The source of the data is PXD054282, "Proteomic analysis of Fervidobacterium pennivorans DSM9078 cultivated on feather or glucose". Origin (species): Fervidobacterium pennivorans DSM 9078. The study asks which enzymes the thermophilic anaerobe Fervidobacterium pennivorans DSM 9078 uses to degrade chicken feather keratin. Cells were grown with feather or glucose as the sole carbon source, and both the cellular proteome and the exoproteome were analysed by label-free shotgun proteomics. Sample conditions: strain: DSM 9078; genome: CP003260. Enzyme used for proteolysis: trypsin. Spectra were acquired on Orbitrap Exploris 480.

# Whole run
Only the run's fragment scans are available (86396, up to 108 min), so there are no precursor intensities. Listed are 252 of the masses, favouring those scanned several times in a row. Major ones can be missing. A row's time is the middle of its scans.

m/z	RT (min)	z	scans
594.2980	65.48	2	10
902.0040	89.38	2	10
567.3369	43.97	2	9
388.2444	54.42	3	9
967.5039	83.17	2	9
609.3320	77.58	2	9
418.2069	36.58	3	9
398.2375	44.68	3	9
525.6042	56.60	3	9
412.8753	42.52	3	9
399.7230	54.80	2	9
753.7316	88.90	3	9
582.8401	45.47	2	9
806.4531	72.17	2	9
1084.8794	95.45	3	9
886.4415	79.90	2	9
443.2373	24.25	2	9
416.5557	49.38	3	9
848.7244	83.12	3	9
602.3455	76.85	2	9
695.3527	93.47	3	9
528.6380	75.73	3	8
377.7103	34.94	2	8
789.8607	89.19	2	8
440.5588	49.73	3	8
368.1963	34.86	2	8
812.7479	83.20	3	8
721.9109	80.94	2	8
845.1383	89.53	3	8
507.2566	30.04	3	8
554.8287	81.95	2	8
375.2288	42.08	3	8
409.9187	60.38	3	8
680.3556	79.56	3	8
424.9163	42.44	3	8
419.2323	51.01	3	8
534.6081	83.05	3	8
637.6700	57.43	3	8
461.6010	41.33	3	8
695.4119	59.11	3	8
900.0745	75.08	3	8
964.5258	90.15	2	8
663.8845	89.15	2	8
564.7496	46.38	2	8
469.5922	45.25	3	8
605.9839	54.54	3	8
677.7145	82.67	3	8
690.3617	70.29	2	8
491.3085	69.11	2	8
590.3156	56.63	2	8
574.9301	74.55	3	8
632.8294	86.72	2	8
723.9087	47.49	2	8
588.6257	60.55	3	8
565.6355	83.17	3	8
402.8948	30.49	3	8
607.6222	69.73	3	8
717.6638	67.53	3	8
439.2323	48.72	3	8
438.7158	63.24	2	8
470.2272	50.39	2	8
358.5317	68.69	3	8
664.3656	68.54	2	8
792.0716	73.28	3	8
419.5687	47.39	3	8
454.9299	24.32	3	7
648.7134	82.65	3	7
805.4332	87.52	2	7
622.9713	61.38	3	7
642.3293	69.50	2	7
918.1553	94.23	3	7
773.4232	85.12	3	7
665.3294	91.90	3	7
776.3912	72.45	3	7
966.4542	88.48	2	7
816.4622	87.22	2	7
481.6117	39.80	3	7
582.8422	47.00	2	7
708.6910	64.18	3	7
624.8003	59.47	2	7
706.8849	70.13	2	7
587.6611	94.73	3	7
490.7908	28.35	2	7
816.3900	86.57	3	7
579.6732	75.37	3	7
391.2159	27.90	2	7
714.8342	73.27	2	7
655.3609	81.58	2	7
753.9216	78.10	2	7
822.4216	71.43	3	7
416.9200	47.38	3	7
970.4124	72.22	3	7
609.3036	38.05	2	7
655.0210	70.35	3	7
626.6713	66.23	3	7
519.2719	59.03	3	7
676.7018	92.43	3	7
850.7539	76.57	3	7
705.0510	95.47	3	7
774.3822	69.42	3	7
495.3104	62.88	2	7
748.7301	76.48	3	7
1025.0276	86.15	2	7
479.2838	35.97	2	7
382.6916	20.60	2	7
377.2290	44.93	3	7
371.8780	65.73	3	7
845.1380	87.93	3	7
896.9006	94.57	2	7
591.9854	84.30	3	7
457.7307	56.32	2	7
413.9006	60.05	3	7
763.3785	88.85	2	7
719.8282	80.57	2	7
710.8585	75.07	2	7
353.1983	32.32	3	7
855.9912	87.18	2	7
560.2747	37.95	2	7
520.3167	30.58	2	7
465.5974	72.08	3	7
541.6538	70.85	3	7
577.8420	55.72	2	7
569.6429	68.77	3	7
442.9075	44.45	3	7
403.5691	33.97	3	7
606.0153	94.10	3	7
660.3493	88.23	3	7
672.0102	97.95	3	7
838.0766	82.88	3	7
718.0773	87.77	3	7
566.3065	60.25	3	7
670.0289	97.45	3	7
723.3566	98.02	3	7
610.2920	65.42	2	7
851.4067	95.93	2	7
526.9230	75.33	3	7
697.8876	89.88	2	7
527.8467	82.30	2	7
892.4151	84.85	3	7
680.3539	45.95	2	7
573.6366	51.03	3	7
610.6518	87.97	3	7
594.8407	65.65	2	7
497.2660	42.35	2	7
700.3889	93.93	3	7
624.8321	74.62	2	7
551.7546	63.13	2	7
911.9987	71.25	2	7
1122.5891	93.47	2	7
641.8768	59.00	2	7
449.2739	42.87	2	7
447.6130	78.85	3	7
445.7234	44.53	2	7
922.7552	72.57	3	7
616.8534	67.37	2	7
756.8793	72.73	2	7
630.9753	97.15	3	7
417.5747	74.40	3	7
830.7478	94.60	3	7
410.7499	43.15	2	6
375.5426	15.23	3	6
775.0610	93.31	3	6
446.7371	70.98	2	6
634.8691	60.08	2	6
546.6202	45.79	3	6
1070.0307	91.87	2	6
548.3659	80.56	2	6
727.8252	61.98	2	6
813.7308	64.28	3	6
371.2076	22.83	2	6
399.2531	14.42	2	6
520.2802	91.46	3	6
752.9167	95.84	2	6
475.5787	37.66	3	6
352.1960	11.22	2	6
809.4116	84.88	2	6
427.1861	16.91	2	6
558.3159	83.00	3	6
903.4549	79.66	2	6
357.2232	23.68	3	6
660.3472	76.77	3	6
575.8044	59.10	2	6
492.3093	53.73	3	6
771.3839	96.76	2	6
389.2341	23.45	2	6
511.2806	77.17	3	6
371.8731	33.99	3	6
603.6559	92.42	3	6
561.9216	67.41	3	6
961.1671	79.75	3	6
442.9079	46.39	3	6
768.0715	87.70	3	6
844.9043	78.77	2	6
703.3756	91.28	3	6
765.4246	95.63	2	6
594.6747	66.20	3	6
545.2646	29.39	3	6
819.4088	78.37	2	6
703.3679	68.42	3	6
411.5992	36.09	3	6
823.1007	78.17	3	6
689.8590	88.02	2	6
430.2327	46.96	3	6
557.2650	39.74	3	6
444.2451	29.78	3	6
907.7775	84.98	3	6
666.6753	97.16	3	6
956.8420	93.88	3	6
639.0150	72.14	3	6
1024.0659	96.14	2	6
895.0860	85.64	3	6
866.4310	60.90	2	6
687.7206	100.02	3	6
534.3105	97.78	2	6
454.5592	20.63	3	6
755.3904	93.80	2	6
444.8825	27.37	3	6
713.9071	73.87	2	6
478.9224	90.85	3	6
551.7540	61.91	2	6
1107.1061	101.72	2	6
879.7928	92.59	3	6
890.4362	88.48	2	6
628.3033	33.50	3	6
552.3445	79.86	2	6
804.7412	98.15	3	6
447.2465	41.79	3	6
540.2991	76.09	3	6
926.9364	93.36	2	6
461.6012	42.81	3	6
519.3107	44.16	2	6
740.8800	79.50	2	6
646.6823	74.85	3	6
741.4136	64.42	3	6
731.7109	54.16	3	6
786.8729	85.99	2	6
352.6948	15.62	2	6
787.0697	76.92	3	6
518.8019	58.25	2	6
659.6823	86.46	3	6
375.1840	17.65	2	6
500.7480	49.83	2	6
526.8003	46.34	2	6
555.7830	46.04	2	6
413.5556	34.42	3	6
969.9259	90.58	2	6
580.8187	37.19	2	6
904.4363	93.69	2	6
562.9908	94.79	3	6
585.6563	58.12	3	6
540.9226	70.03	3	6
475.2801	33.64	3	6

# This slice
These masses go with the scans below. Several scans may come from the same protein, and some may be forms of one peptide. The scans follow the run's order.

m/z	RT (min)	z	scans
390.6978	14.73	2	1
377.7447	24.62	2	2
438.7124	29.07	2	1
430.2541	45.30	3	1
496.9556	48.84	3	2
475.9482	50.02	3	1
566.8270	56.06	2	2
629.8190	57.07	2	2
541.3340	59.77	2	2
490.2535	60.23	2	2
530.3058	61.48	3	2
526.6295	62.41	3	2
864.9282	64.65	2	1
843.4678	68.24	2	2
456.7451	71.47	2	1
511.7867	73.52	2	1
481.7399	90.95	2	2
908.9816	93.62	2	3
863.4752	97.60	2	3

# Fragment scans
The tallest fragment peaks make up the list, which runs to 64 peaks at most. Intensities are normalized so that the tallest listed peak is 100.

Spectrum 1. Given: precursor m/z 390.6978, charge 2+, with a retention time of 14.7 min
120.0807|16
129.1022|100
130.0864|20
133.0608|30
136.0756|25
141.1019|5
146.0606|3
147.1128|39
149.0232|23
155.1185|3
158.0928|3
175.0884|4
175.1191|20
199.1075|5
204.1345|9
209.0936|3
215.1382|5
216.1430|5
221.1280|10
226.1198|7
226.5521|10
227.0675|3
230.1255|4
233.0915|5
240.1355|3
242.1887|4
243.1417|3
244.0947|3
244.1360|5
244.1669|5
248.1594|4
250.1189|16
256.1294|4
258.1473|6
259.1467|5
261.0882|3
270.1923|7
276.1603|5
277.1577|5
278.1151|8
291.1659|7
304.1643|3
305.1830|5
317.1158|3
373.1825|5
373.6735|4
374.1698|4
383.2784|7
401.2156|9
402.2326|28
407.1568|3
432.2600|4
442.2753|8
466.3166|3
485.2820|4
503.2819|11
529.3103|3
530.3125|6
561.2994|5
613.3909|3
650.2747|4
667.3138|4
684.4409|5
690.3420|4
Annotated peaks: y1-H2O at 129.1022; y1 at 147.1128; y4 at 402.2326; imm Y at 136.0756; y1-NH3 at 130.0864; a2 at 250.1189; y5 at 503.2819; b2 at 278.1151; y3 at 305.1830; y2 at 248.1594; int(TPG) at 256.1294; y5-H2O^2 at 243.1417; b2-NH3 at 261.0882
Top candidate: NYTPGTK
Confidence: 98%
Source protein: Periplasmic serine protease, Do/DeqQ family (Ferpe_1289, H9UCX6)

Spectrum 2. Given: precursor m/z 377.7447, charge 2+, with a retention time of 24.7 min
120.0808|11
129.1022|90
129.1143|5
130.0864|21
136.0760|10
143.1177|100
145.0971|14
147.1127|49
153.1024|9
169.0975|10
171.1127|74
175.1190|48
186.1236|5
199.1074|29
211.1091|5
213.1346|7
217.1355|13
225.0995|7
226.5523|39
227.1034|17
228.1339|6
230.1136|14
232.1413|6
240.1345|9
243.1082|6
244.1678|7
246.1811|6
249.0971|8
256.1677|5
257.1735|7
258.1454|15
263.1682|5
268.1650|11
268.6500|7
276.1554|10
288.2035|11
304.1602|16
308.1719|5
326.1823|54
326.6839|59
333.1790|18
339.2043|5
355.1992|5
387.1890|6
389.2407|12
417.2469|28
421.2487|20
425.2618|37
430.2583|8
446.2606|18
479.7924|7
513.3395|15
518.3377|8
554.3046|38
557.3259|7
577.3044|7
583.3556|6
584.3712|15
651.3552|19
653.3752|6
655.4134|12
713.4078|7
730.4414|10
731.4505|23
Annotated peaks: a2 at 143.1177; y1-H2O at 129.1022; b2 at 171.1127; y1 at 147.1127; y1-NH3 at 130.0864; y5 at 513.3395; y6 at 584.3712; y7 at 655.4134; int(PAV) at 268.1650; int(AAP) at 240.1345; b2-H2O at 153.1024; y5^2 at 257.1735; y2 at 246.1811; b4 at 339.2043
Top candidate: VAAPAVVK
Confidence: 99%
Source protein: Periplasmic serine protease, Do/DeqQ family (Ferpe_1289, H9UCX6)
Likely interfering peptide: VKETVMLGEK, charge 3, m/z 378.55; its peaks: y2 at 276.1554; y3 at 333.1790; y4 at 446.2606; b5 at 557.3259; y5 at 577.3044

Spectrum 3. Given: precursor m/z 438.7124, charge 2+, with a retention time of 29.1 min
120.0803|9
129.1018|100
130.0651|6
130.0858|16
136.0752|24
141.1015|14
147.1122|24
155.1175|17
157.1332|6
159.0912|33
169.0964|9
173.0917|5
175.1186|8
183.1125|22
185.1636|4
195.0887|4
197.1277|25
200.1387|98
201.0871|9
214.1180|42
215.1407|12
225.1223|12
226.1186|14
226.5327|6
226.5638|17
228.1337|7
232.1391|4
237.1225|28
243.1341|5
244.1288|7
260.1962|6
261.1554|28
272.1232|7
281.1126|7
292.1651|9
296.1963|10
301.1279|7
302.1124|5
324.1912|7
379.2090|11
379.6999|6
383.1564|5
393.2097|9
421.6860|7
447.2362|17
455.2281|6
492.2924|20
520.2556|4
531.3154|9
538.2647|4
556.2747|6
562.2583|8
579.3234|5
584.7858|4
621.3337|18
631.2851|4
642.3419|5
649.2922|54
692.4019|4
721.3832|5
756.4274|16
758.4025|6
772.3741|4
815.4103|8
Annotated peaks: y1-H2O at 129.1018; a2 at 200.1387; y5 at 649.2922; imm W at 159.0912; y2 at 261.1554; y1 at 147.1122; y3 at 447.2362; y1-NH3 at 130.0858; y4 at 562.2583; y2-NH3 at 244.1288; b2 at 228.1337; y5-H2O at 631.2851
Top candidate: NISDWNK
Confidence: 99%
Source protein: Periplasmic serine protease, Do/DeqQ family (Ferpe_1289, H9UCX6)
Likely interfering peptide: KELEGHELFGR, charge 3, m/z 438.90; its peaks: y1 at 175.1186; y2 at 232.1391; y3 at 379.2090; y4 at 492.2924; y5 at 621.3337; y7 at 815.4103

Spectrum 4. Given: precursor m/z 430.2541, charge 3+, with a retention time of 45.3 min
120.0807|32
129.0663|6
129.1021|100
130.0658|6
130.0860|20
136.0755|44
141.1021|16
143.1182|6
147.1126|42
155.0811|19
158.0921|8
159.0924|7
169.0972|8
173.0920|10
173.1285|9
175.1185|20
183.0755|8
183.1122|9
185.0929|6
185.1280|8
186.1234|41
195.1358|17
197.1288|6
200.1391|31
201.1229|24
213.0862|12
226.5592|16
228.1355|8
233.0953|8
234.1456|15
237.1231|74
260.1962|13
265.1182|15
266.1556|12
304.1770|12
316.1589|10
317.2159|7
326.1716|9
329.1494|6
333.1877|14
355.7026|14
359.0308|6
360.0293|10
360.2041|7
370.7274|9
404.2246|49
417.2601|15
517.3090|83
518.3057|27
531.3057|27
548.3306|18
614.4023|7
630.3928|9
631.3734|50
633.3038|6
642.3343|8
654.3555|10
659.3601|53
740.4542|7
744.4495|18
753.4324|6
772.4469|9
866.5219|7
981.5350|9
Annotated peaks: y5 at 517.3090; b5 at 659.3601; y4 at 404.2246; imm F at 120.0807; b4 at 531.3057; y1 at 175.1185; a6 at 744.4495; b3 at 417.2601; y3 at 333.1877; b2 at 304.1770; b4^2 at 266.1556; y3-NH3 at 316.1589; b6 at 772.4469; y6 at 630.3928; y7-H2O^2 at 370.7274; y1-NH3 at 158.0921; b5-NH3 at 642.3343
Top candidate: RFINQIIATGR
Confidence: 99%
Source protein: Periplasmic serine protease, Do/DeqQ family (Ferpe_1289, H9UCX6)

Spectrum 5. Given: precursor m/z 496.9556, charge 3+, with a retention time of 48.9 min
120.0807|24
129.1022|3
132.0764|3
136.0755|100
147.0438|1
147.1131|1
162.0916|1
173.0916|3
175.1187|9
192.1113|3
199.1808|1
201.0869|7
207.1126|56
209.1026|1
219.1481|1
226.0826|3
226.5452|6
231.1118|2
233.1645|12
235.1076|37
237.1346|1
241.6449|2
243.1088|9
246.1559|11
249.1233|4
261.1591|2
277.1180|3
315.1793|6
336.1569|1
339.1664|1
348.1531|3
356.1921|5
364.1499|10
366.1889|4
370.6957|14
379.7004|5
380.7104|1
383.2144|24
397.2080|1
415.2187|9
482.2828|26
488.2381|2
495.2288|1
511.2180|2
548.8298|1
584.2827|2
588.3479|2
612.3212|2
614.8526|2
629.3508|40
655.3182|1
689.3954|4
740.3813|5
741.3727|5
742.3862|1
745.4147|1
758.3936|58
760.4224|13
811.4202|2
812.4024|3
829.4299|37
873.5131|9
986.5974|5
Annotated peaks: imm F at 120.0807; y7 at 760.4224; a2 at 233.1645; y8 at 873.5131; y9 at 986.5974; y6 at 689.3954; y1-H2O at 129.1022; b2 at 261.1591; y11^2 at 614.8526; y5 at 588.3479; y10-H2O^2 at 548.8298; y1 at 147.1131
Top candidate: FINQIIATGRVEK
Confidence: 90%
Source protein: Periplasmic serine protease, Do/DeqQ family (Ferpe_1289, H9UCX6)

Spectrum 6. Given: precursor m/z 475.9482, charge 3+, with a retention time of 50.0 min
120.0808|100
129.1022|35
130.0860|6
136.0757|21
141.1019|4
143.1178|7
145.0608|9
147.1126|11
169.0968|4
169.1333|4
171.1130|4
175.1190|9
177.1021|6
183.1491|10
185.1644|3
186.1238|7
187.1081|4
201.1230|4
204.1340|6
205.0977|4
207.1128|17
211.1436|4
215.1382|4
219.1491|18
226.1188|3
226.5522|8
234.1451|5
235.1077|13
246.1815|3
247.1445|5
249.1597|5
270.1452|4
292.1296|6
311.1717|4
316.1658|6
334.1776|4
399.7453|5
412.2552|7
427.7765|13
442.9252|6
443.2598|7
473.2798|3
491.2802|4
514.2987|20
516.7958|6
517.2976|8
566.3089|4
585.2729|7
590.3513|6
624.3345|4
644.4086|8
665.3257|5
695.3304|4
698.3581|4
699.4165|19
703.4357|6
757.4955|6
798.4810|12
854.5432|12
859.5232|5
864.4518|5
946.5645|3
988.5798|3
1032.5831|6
Annotated peaks: y1-H2O at 129.1022; y1 at 147.1126; y13^3 iso1 at 443.2598; y5 at 590.3513; y1-NH3 at 130.0860; y13^3 at 442.9252; y6 at 703.4357; y2 at 234.1451; y8 at 859.5232; y4 at 491.2802; a2 at 169.1333; b7 at 624.3345
Top candidate: VPAGLEGVIVKESK
Confidence: 90%
Source protein: Periplasmic serine protease, Do/DeqQ family (Ferpe_1289, H9UCX6)
Likely interfering peptide: SGFVSFVGKPNVGK, charge 3, m/z 474.93; its peaks: b2 at 145.0608; y2 at 204.1340; b3 at 292.1296; y5 at 514.2987; y7 at 699.4165; y8 at 798.4810; y10 at 1032.5831

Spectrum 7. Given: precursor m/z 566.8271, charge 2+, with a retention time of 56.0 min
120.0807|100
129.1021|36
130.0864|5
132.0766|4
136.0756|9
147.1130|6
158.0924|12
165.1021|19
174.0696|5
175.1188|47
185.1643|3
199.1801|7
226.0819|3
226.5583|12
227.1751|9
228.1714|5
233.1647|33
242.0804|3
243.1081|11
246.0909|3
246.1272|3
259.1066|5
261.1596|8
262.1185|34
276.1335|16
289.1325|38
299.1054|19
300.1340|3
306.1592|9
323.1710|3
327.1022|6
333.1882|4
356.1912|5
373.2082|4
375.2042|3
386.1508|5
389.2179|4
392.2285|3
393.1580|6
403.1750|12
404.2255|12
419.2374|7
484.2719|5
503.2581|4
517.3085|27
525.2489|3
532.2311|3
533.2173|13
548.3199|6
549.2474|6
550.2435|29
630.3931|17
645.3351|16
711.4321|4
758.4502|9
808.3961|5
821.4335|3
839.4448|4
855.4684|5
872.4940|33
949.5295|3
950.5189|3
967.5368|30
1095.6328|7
Compared with scan 4, this peptide measures about 156.10 Da lighter. Shared peaks include scan 4's y1, y3, y4, y5 and y6. Moved by the same mass: scan 4's b3 to 261.1596 (b2 here), b4 to 375.2042 (b3 here), b5 to 503.2581 (b4 here).
Annotated peaks: imm F at 120.0807; y1 at 175.1188; y8 at 872.4940; a2 at 233.1647; y5 at 517.3085; y6 at 630.3931; y4 at 404.2255; y1-NH3 at 158.0924; int(NQ) at 243.1081; y7 at 758.4502; int(II) at 227.1751; b2 at 261.1596; int(II-CO) at 199.1801; int(INQ) at 356.1912; y8-NH3 at 855.4684; y3 at 333.1882; b4 at 503.2581; b3 at 375.2042
Top candidate: FINQIIATGR
Confidence: 99%
Source protein: Periplasmic serine protease, Do/DeqQ family (Ferpe_1289, H9UCX6)
Likely interfering peptide: FQLLVKPLRPMPEK, charge 3, m/z 566.00; its peaks: y1 at 147.1130; b2 at 276.1335; y3 at 373.2082; b3 at 389.2179; y8 at 967.5368; y9 at 1095.6328

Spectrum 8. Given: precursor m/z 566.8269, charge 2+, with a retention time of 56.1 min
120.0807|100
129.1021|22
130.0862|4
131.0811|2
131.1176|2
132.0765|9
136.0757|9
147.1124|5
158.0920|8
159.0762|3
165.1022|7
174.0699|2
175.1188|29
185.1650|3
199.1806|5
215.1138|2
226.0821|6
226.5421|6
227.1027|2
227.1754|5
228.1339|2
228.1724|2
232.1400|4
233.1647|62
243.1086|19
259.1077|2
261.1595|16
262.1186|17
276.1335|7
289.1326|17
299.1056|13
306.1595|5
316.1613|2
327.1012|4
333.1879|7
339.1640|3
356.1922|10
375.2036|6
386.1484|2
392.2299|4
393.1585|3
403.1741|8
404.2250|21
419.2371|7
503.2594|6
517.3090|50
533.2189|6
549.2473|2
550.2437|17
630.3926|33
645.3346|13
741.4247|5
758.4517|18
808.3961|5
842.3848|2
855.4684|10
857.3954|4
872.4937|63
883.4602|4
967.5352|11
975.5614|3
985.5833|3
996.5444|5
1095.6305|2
Same precursor as scan 7 and at about the same time. Recurring here: that scan's b4, y1, y3, y4, y5, y6, y7 and y8.
Annotated peaks: imm F at 120.0807; y8 at 872.4937; a2 at 233.1647; y5 at 517.3090; y6 at 630.3926; y1 at 175.1188; y4 at 404.2250; int(NQ) at 243.1086; y7 at 758.4517; b2 at 261.1595; y8-NH3 at 855.4684; int(INQ) at 356.1922; y1-NH3 at 158.0920; y3 at 333.1879; b3 at 375.2036; b4 at 503.2594; y7-NH3 at 741.4247; int(II) at 227.1754; int(II-CO) at 199.1806; y2 at 232.1400; y9 at 985.5833; int(TG) at 159.0762; int(IN) at 228.1339; y2-NH3 at 215.1138; y3-NH3 at 316.1613; int(TG-CO) at 131.0811
Top candidate: FINQIIATGR
Confidence: 99%
Source protein: Periplasmic serine protease, Do/DeqQ family (Ferpe_1289, H9UCX6)

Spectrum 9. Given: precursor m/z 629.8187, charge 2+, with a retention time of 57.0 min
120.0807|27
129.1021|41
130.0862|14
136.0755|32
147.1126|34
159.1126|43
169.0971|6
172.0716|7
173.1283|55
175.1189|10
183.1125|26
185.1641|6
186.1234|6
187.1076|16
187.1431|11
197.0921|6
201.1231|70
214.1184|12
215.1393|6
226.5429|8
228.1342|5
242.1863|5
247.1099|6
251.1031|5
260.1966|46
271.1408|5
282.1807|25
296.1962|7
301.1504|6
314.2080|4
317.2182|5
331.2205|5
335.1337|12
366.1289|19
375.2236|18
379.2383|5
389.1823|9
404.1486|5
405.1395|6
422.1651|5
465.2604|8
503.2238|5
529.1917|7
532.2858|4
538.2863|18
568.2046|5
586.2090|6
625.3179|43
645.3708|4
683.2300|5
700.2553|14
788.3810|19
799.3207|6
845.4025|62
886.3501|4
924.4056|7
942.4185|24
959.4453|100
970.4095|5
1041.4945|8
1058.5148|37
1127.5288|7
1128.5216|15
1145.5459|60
Annotated peaks: y8 at 959.4453; b2 at 201.1231; y7 at 845.4025; y10 at 1145.5459; a2 at 173.1283; y2 at 260.1966; y5 at 625.3179; int(SV-CO) at 159.1126; y1-H2O at 129.1021; y9 at 1058.5148; y1 at 147.1126; imm Y at 136.0755; b2-H2O at 183.1125; b3-H2O at 282.1807; y8-NH3 at 942.4185; y6 at 788.3810; int(SYD) at 366.1289; y3 at 375.2236; y4 at 538.2863; int(SV) at 187.1076; y10-NH3 at 1128.5216; y1-NH3 at 130.0862; int(NGY) at 335.1337; int(VN) at 214.1184; y9-NH3 at 1041.4945; y10-H2O at 1127.5288; int(NG) at 172.0716; int(YSYD) at 529.1917; int(SV-H2O) at 169.0971; int(VN-CO) at 186.1234; int(SVN) at 301.1504; y2-H2O at 242.1863; int(NGYS) at 422.1651; int(VNG) at 271.1408; int(YS) at 251.1031
Top candidate: ISVNGYSYDIK
Confidence: 99%
Source protein: Periplasmic serine protease, Do/DeqQ family (Ferpe_1289, H9UCX6)

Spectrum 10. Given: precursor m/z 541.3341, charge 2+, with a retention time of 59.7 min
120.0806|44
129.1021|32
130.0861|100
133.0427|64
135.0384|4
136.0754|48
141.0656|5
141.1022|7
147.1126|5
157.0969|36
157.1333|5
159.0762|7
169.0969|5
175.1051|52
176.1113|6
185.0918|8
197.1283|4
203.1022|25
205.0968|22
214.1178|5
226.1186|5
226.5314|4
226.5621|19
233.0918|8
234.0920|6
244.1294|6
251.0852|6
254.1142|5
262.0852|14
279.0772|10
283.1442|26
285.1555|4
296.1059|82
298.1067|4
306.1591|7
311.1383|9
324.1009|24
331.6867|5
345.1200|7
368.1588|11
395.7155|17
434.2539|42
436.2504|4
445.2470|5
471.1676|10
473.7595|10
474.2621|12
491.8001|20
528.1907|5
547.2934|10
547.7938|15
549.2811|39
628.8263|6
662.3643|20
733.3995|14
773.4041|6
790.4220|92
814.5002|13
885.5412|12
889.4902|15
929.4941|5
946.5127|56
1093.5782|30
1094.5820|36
Annotated peaks: y1-NH3 at 130.0861; y1-H2O at 129.1021; y10^2 at 491.8001; y8 at 814.5002; y9 at 885.5412; y1 at 147.1126; b2 at 197.1283
Top candidate: VPAGLEGVIVK
Confidence: 90%
Source protein: Periplasmic serine protease, Do/DeqQ family (Ferpe_1289, H9UCX6)
Likely interfering peptide: TTC[Carbamidomethyl]YFGVGAIDKMR, charge 3, m/z 540.26; its peaks: b2 at 203.1022; y2 at 306.1591; y3 at 434.2539; y4 at 549.2811; y5 at 662.3643; y6 at 733.3995; y7 at 790.4220; y8 at 889.4902; y9 at 946.5127; y10 at 1093.5782

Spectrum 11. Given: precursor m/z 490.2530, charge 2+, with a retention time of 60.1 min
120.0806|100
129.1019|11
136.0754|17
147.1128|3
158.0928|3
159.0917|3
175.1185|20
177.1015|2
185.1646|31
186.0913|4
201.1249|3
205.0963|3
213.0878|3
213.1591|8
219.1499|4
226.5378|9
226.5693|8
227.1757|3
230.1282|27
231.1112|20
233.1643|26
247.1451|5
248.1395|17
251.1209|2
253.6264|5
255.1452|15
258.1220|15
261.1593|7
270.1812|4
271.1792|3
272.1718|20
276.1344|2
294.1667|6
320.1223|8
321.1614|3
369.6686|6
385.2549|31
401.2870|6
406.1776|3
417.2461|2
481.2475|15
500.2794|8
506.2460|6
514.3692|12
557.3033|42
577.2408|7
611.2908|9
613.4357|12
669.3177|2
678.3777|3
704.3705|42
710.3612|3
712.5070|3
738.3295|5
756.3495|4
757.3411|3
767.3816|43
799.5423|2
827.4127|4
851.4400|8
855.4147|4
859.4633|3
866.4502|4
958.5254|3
Annotated peaks: imm F at 120.0806; y5 at 557.3033; y6 at 704.3705; y3 at 385.2549; y2 at 272.1718; y1 at 175.1185; a2 at 248.1395; b2-H2O at 258.1220; precursor-H2O^2 at 481.2475; y2-NH3 at 255.1452; int(FGD) at 320.1223; y4 at 500.2794; y7 at 851.4400; b5-H2O at 577.2408; b3-NH3 at 406.1776; int(FG) at 205.0963; y1-NH3 at 158.0928; int(FG-CO) at 177.1015; b2 at 276.1344
Top candidate: QFFGDIPR
Confidence: 99%
Source protein: Periplasmic serine protease, Do/DeqQ family (Ferpe_1289, H9UCX6)
Likely interfering peptide: RHPDYSVVLLLR, charge 3, m/z 489.95; its peaks: b2 at 294.1667; y3 at 401.2870; b4 at 506.2460; y4 at 514.3692; y5 at 613.4357; y6 at 712.5070; y7 at 799.5423; b7 at 855.4147

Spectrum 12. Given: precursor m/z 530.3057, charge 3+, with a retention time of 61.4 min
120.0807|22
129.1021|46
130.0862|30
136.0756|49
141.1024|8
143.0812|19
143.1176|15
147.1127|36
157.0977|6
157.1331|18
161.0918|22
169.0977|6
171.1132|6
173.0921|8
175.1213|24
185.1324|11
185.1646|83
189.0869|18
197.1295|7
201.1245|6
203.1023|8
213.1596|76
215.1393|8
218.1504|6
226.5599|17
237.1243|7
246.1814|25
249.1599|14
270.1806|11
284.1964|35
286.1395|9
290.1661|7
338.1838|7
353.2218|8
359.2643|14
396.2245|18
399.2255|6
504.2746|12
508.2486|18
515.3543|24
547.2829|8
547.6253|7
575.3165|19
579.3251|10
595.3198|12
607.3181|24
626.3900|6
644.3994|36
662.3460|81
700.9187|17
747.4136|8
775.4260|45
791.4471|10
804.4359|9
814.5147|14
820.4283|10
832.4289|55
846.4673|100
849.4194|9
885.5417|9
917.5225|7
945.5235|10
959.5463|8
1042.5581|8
Against scan 10, this peptide measures about 507.24 Da heavier. The peaks in common include that scan's y1, y8 and y9.
Annotated peaks: b8 at 832.4289; imm Y at 136.0756; y1-H2O at 129.1021; y1 at 147.1127; y6 at 644.3994; y1-NH3 at 130.0862; y2 at 246.1814; b5 at 607.3181; y5 at 515.3543; a2 at 161.0918; b2 at 189.0869; b4 at 508.2486; y13^2 at 700.9187; y8 at 814.5147; y3 at 359.2643; int(GVI) at 270.1806; b9 at 945.5235; a5 at 579.3251; y9 at 885.5417; a8 at 804.4359; int(EGV) at 286.1395; a9 at 917.5225; y6-H2O at 626.3900; int(LEGV) at 399.2255
Top candidate: STYRVPAGLEGVIVK
Confidence: 99%
Source protein: Periplasmic serine protease, Do/DeqQ family (Ferpe_1289, H9UCX6)
Likely interfering peptide: VLAISAITDR, charge 2, m/z 529.81; its peaks: b2 at 213.1596; b3 at 284.1964; y4 at 504.2746; y5 at 575.3165; y6 at 662.3460; y7 at 775.4260; y8 at 846.4673; y9 at 959.5463

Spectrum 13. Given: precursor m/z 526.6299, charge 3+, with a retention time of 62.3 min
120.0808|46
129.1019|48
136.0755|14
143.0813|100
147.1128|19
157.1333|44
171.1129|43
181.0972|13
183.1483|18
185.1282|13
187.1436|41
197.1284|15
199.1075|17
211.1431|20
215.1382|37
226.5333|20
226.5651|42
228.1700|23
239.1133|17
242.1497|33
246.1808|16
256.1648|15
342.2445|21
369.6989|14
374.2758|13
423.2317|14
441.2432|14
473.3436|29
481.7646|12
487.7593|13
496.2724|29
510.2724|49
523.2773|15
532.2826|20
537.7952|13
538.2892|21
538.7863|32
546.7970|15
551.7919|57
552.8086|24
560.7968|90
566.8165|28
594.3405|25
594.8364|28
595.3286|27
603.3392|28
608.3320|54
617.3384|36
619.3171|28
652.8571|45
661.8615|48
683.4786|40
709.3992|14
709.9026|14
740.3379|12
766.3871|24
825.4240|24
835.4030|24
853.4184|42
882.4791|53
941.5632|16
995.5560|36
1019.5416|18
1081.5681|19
Annotated peaks: -
Top candidate: no reliable match

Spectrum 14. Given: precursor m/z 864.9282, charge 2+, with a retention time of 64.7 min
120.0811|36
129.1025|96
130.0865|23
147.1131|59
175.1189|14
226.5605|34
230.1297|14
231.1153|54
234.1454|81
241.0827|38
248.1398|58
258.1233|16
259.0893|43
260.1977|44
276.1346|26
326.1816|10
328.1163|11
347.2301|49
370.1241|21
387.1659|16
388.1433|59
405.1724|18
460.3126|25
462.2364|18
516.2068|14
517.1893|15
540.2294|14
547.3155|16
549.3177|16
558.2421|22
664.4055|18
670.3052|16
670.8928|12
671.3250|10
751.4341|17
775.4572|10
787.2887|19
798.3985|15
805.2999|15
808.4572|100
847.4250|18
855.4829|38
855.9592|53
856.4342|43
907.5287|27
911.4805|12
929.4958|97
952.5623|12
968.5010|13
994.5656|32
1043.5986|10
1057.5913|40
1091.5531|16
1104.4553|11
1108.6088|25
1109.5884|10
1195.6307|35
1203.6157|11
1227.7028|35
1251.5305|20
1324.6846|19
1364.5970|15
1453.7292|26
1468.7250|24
Annotated peaks: y8 at 808.4572; y1-H2O at 129.1025; y2 at 234.1454; y1 at 147.1131; b3-NH3 at 388.1433; a2 at 248.1398; y3 at 347.2301; imm F at 120.0811; y12 at 1195.6307; y10 at 994.5656; y9 at 907.5287; y14 at 1453.7292; b2 at 276.1346; y4 at 460.3126; y11 at 1108.6088; y1-NH3 at 130.0865; b12-H2O at 1251.5305; y13 at 1324.6846; y6 at 664.4055; b3 at 405.1724; y7 at 751.4341; b3-H2O at 387.1659; b2-H2O at 258.1233; b4-NH3 at 517.1893; b7-NH3 at 805.2999; b13-H2O at 1364.5970; b4-H2O at 516.2068; b11-H2O at 1104.4553
Top candidate: QFEESNSVGSGFIISK
Confidence: 99%
Source protein: Periplasmic serine protease, Do/DeqQ family (Ferpe_1289, H9UCX6)

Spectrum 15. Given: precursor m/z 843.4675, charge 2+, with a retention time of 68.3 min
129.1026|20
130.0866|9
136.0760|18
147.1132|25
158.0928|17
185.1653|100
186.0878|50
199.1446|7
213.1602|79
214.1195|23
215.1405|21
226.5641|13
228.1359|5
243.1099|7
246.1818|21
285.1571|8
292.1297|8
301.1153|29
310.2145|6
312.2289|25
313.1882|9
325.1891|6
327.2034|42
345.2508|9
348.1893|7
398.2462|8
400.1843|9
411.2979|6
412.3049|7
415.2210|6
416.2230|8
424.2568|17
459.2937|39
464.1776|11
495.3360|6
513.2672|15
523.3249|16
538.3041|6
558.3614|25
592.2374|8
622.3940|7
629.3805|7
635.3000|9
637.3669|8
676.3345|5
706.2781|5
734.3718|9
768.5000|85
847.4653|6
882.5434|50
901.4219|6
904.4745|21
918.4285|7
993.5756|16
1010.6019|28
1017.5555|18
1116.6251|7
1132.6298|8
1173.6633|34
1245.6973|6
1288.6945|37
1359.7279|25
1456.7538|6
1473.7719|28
Annotated peaks: a2 at 185.1653; y7 at 768.5000; b2 at 213.1602; y8 at 882.5434; int(NA) at 186.0878; b3 at 327.2034; y4 at 459.2937; y11 at 1288.6945; y10 at 1173.6633; int(NAD) at 301.1153; y13 at 1473.7719; y9 at 1010.6019; y1 at 147.1132; y12 at 1359.7279; y5 at 558.3614; int(VN) at 214.1195; y2 at 246.1818; y1-H2O at 129.1026; imm Y at 136.0760; int(NA-CO) at 158.0928; int(NPIV) at 424.2568; int(PIVNV) at 523.3249; y9-NH3 at 993.5756; b5 at 513.2672; int(NADY) at 464.1776; int(VNV) at 313.1882; y1-NH3 at 130.0866; int(VNAD) at 400.1843; y3 at 345.2508; int(YQ) at 292.1297; int(VNA) at 285.1571; int(VV) at 199.1446; int(QN) at 243.1099; int(PIVNVV) at 622.3940; b8 at 918.4285; y13-NH3 at 1456.7538; int(NPI) at 325.1891; int(PIV) at 310.2145; b6 at 676.3345
Top candidate: IVNADYQNPIVNVVK
Confidence: 99%
Source protein: Periplasmic serine protease, Do/DeqQ family (Ferpe_1289, H9UCX6)

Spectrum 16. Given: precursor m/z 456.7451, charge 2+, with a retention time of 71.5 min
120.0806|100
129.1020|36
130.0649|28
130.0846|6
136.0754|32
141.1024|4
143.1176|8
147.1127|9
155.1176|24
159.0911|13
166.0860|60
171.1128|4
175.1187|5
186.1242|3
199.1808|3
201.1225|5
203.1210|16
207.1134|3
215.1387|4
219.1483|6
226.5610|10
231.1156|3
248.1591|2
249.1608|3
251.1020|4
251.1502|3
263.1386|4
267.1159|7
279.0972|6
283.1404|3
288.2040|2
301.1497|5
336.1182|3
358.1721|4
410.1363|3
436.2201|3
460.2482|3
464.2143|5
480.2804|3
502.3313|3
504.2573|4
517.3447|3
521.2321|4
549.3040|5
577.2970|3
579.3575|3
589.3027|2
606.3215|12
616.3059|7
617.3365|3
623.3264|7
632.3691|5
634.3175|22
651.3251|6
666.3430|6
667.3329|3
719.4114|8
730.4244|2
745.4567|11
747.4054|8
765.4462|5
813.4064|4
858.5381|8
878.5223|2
Annotated peaks: imm F at 120.0806; y1 at 166.0860; imm Y at 136.0754; b6 at 634.3175; a6 at 606.3215; a7 at 719.4114; int(IG-CO) at 143.1176; b7 at 747.4054; b6-H2O at 616.3059; int(DY) at 279.0972; b3 at 301.1497; a5 at 549.3040; b4 at 464.2143; int(IG) at 171.1128; int(DY-CO) at 251.1020; b3-H2O at 283.1404; a4 at 436.2201; b5 at 577.2970; int(GDY) at 336.1182; b2 at 186.1242
Top candidate: KGDYIGIF
Confidence: 98%
Source protein: Periplasmic serine protease, Do/DeqQ family (Ferpe_1289, H9UCX6)

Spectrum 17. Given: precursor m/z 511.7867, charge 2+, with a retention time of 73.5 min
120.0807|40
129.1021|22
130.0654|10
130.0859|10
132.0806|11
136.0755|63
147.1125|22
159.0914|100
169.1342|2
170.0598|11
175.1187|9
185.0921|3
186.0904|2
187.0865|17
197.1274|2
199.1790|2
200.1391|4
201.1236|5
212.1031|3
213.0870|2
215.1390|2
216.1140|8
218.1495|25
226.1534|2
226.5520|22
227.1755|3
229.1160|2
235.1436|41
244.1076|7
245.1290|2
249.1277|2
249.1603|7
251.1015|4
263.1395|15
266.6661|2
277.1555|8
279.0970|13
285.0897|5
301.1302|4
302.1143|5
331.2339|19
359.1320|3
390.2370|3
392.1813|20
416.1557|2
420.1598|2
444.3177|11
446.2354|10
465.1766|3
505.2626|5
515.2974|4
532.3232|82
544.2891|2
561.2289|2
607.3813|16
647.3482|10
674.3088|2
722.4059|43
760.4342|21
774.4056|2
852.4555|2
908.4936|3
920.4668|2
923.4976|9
Annotated peaks: y4 at 532.3232; imm Y at 136.0755; a2 at 235.1436; imm F at 120.0807; y6 at 760.4342; int(YID) at 392.1813; b2 at 263.1395; y5 at 647.3482; y7 at 923.4976; y1 at 175.1187; y4-NH3 at 515.2974; y4^2 at 266.6661; b2-H2O at 245.1290
Top candidate: VYIDPFIR
Confidence: 98%
Source protein: Periplasmic serine protease, Do/DeqQ family (Ferpe_1289, H9UCX6)

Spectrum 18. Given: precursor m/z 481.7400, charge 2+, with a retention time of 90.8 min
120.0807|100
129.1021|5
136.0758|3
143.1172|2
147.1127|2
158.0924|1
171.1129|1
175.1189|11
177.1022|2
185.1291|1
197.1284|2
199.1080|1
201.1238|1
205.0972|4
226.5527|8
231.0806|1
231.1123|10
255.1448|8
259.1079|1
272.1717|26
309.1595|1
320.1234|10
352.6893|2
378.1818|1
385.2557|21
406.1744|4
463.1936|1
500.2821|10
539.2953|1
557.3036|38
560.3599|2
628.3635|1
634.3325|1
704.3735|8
Against scan 11, this peptide measures about 17.03 Da lighter. Recurring here: scan 11's y1, y2, y3, y4, y5 and y6. Shifted by that mass: that scan's b2 to 259.1079.
Annotated peaks: imm F at 120.0807; y5 at 557.3036; y2 at 272.1717; y3 at 385.2557; y1 at 175.1189; a2 at 231.1123; y4 at 500.2821; int(FGD) at 320.1234; y2-NH3 at 255.1448; y6 at 704.3735; int(FG) at 205.0972; b3 at 406.1744; int(FG-CO) at 177.1022; y6^2 at 352.6893; a3 at 378.1818; b2 at 259.1079; y5-H2O at 539.2953; b4 at 463.1936; y1-NH3 at 158.0924
Top candidate: [Gln->pyro-Glu]-QFFGDIPR
Confidence: 99%
Source protein: Periplasmic serine protease, Do/DeqQ family (Ferpe_1289, H9UCX6)

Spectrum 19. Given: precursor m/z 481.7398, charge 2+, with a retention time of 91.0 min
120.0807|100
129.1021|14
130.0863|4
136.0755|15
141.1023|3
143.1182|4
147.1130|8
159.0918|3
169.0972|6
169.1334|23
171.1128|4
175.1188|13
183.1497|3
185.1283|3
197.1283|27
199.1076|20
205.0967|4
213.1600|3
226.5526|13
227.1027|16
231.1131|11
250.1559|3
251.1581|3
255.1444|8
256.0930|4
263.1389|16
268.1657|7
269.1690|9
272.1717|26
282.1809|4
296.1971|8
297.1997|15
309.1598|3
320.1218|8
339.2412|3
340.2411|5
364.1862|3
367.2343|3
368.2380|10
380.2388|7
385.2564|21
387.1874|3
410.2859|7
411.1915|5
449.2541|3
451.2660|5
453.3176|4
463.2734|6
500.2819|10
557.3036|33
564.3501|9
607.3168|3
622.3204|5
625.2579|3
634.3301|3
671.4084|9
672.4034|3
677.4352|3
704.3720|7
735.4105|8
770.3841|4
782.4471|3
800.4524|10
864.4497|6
Same precursor as scan 18 and at about the same time. Recurring here: scan 18's y1, y2, y3, y4, y5 and y6.
Annotated peaks: imm F at 120.0807; y5 at 557.3036; y2 at 272.1717; y3 at 385.2564; y1 at 175.1188; a2 at 231.1131; y4 at 500.2819; int(FGD) at 320.1218; y2-NH3 at 255.1444; y6 at 704.3720
Top candidate: [Gln->pyro-Glu]-QFFGDIPR
Confidence: 99%
Source protein: Periplasmic serine protease, Do/DeqQ family (Ferpe_1289, H9UCX6)

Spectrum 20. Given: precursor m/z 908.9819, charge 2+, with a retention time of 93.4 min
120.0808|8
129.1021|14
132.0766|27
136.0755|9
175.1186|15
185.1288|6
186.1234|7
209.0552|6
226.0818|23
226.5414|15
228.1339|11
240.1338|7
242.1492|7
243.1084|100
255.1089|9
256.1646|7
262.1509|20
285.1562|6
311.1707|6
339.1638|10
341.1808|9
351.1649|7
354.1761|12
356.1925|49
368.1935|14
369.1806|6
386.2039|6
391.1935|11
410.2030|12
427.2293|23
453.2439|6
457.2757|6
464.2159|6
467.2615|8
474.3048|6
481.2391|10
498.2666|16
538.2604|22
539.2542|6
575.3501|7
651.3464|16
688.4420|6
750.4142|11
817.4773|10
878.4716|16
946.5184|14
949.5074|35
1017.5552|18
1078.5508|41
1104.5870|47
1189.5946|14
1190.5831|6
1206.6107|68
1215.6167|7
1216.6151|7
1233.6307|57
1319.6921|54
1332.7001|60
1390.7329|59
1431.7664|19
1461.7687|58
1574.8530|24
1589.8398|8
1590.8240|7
Annotated peaks: y12 at 1332.7001; y11 at 1233.6307; y10 at 1104.5870; y13 at 1431.7664; y9 at 1017.5552; y1 at 175.1186; b4-H2O at 368.1935; y8 at 946.5184; b2 at 228.1339; y7 at 817.4773; b5-H2O at 467.2615; y15 at 1589.8398; y11-NH3 at 1216.6151; y11-H2O at 1215.6167; y5 at 575.3501; y4-NH3 at 457.2757; y4 at 474.3048; b4-NH3 at 369.1806; b3 at 285.1562; b4 at 386.2039
Top candidate: LNGTVVESAEELTSLVR
Confidence: 99%
Source protein: Periplasmic serine protease, Do/DeqQ family (Ferpe_1289, H9UCX6)

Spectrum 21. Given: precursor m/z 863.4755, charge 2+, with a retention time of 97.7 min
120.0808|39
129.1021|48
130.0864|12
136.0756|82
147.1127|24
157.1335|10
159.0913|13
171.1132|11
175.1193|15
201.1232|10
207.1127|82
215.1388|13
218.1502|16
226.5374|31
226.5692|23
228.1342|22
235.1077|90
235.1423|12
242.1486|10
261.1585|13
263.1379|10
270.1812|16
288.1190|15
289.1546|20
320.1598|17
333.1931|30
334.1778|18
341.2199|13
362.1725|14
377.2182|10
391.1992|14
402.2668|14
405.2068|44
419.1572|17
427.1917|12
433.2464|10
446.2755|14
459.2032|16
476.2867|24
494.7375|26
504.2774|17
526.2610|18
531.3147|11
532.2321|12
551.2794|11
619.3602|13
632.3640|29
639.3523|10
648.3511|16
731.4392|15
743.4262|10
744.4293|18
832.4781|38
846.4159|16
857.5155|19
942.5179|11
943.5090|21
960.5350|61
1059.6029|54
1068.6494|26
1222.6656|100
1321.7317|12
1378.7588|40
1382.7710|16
Annotated peaks: y11 at 1222.6656; b2 at 235.1077; a2 at 207.1127; imm Y at 136.0756; y9 at 960.5350; y10 at 1059.6029; y1-H2O at 129.1021; b4 at 405.2068; y13 at 1378.7588; y8 at 832.4781; y6 at 632.3640; y1 at 147.1127; a5 at 476.2867; int(VQ) at 228.1342; y9-NH3 at 943.5090; int(YLG) at 334.1778; int(GVY) at 320.1598; b5 at 504.2774; y2 at 218.1502; int(LGV) at 270.1812; y7 at 731.4392; int(YVQ) at 391.1992; y4 at 402.2668; y1-NH3 at 130.0864; int(VY-CO) at 235.1423; y12 at 1321.7317; y5 at 531.3147; y9-H2O at 942.5179; int(LG) at 171.1132; int(VY) at 263.1379; y2-NH3 at 201.1232; int(YLGV) at 433.2464; a4 at 377.2182
Top candidate: AYLGVYVQTVTEALAK
Confidence: 99%
Source protein: Periplasmic serine protease, Do/DeqQ family (Ferpe_1289, H9UCX6)

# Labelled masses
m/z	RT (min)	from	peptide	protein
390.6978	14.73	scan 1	NYTPGTK	Periplasmic serine protease, Do/DeqQ family (H9UCX6)
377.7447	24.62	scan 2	VAAPAVVK	Periplasmic serine protease, Do/DeqQ family (H9UCX6)
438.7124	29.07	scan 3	NISDWNK	Periplasmic serine protease, Do/DeqQ family (H9UCX6)
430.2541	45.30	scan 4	RFINQIIATGR	Periplasmic serine protease, Do/DeqQ family (H9UCX6)
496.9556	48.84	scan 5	FINQIIATGRVEK	Periplasmic serine protease, Do/DeqQ family (H9UCX6)
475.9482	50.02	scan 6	VPAGLEGVIVKESK	Periplasmic serine protease, Do/DeqQ family (H9UCX6)
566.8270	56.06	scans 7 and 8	FINQIIATGR	Periplasmic serine protease, Do/DeqQ family (H9UCX6)
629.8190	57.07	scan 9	ISVNGYSYDIK	Periplasmic serine protease, Do/DeqQ family (H9UCX6)
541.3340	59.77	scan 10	VPAGLEGVIVK	Periplasmic serine protease, Do/DeqQ family (H9UCX6)
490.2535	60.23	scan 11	QFFGDIPR	Periplasmic serine protease, Do/DeqQ family (H9UCX6)
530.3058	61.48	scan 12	STYRVPAGLEGVIVK	Periplasmic serine protease, Do/DeqQ family (H9UCX6)
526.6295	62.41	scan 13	unassigned	-
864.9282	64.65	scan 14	QFEESNSVGSGFIISK	Periplasmic serine protease, Do/DeqQ family (H9UCX6)
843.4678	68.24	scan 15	IVNADYQNPIVNVVK	Periplasmic serine protease, Do/DeqQ family (H9UCX6)
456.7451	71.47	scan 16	KGDYIGIF	Periplasmic serine protease, Do/DeqQ family (H9UCX6)
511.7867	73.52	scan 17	VYIDPFIR	Periplasmic serine protease, Do/DeqQ family (H9UCX6)
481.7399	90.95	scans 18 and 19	[Gln->pyro-Glu]-QFFGDIPR	Periplasmic serine protease, Do/DeqQ family (H9UCX6)
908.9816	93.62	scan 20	LNGTVVESAEELTSLVR	Periplasmic serine protease, Do/DeqQ family (H9UCX6)
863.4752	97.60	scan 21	AYLGVYVQTVTEALAK	Periplasmic serine protease, Do/DeqQ family (H9UCX6)

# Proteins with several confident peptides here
- Scans 1, 2, 3, 4, 5, 6, 7, 8, 9, 10, 11, 12, 14, 15, 16, 17, 18, 19, 20 and 21: 17 peptides of Periplasmic serine protease, Do/DeqQ family (Ferpe_1289, H9UCX6). These scans cover residues 25-47, 56-63, 68-91, 246-275, 310-333, 382-399, 412-429 and 436-443 of its 458 residues.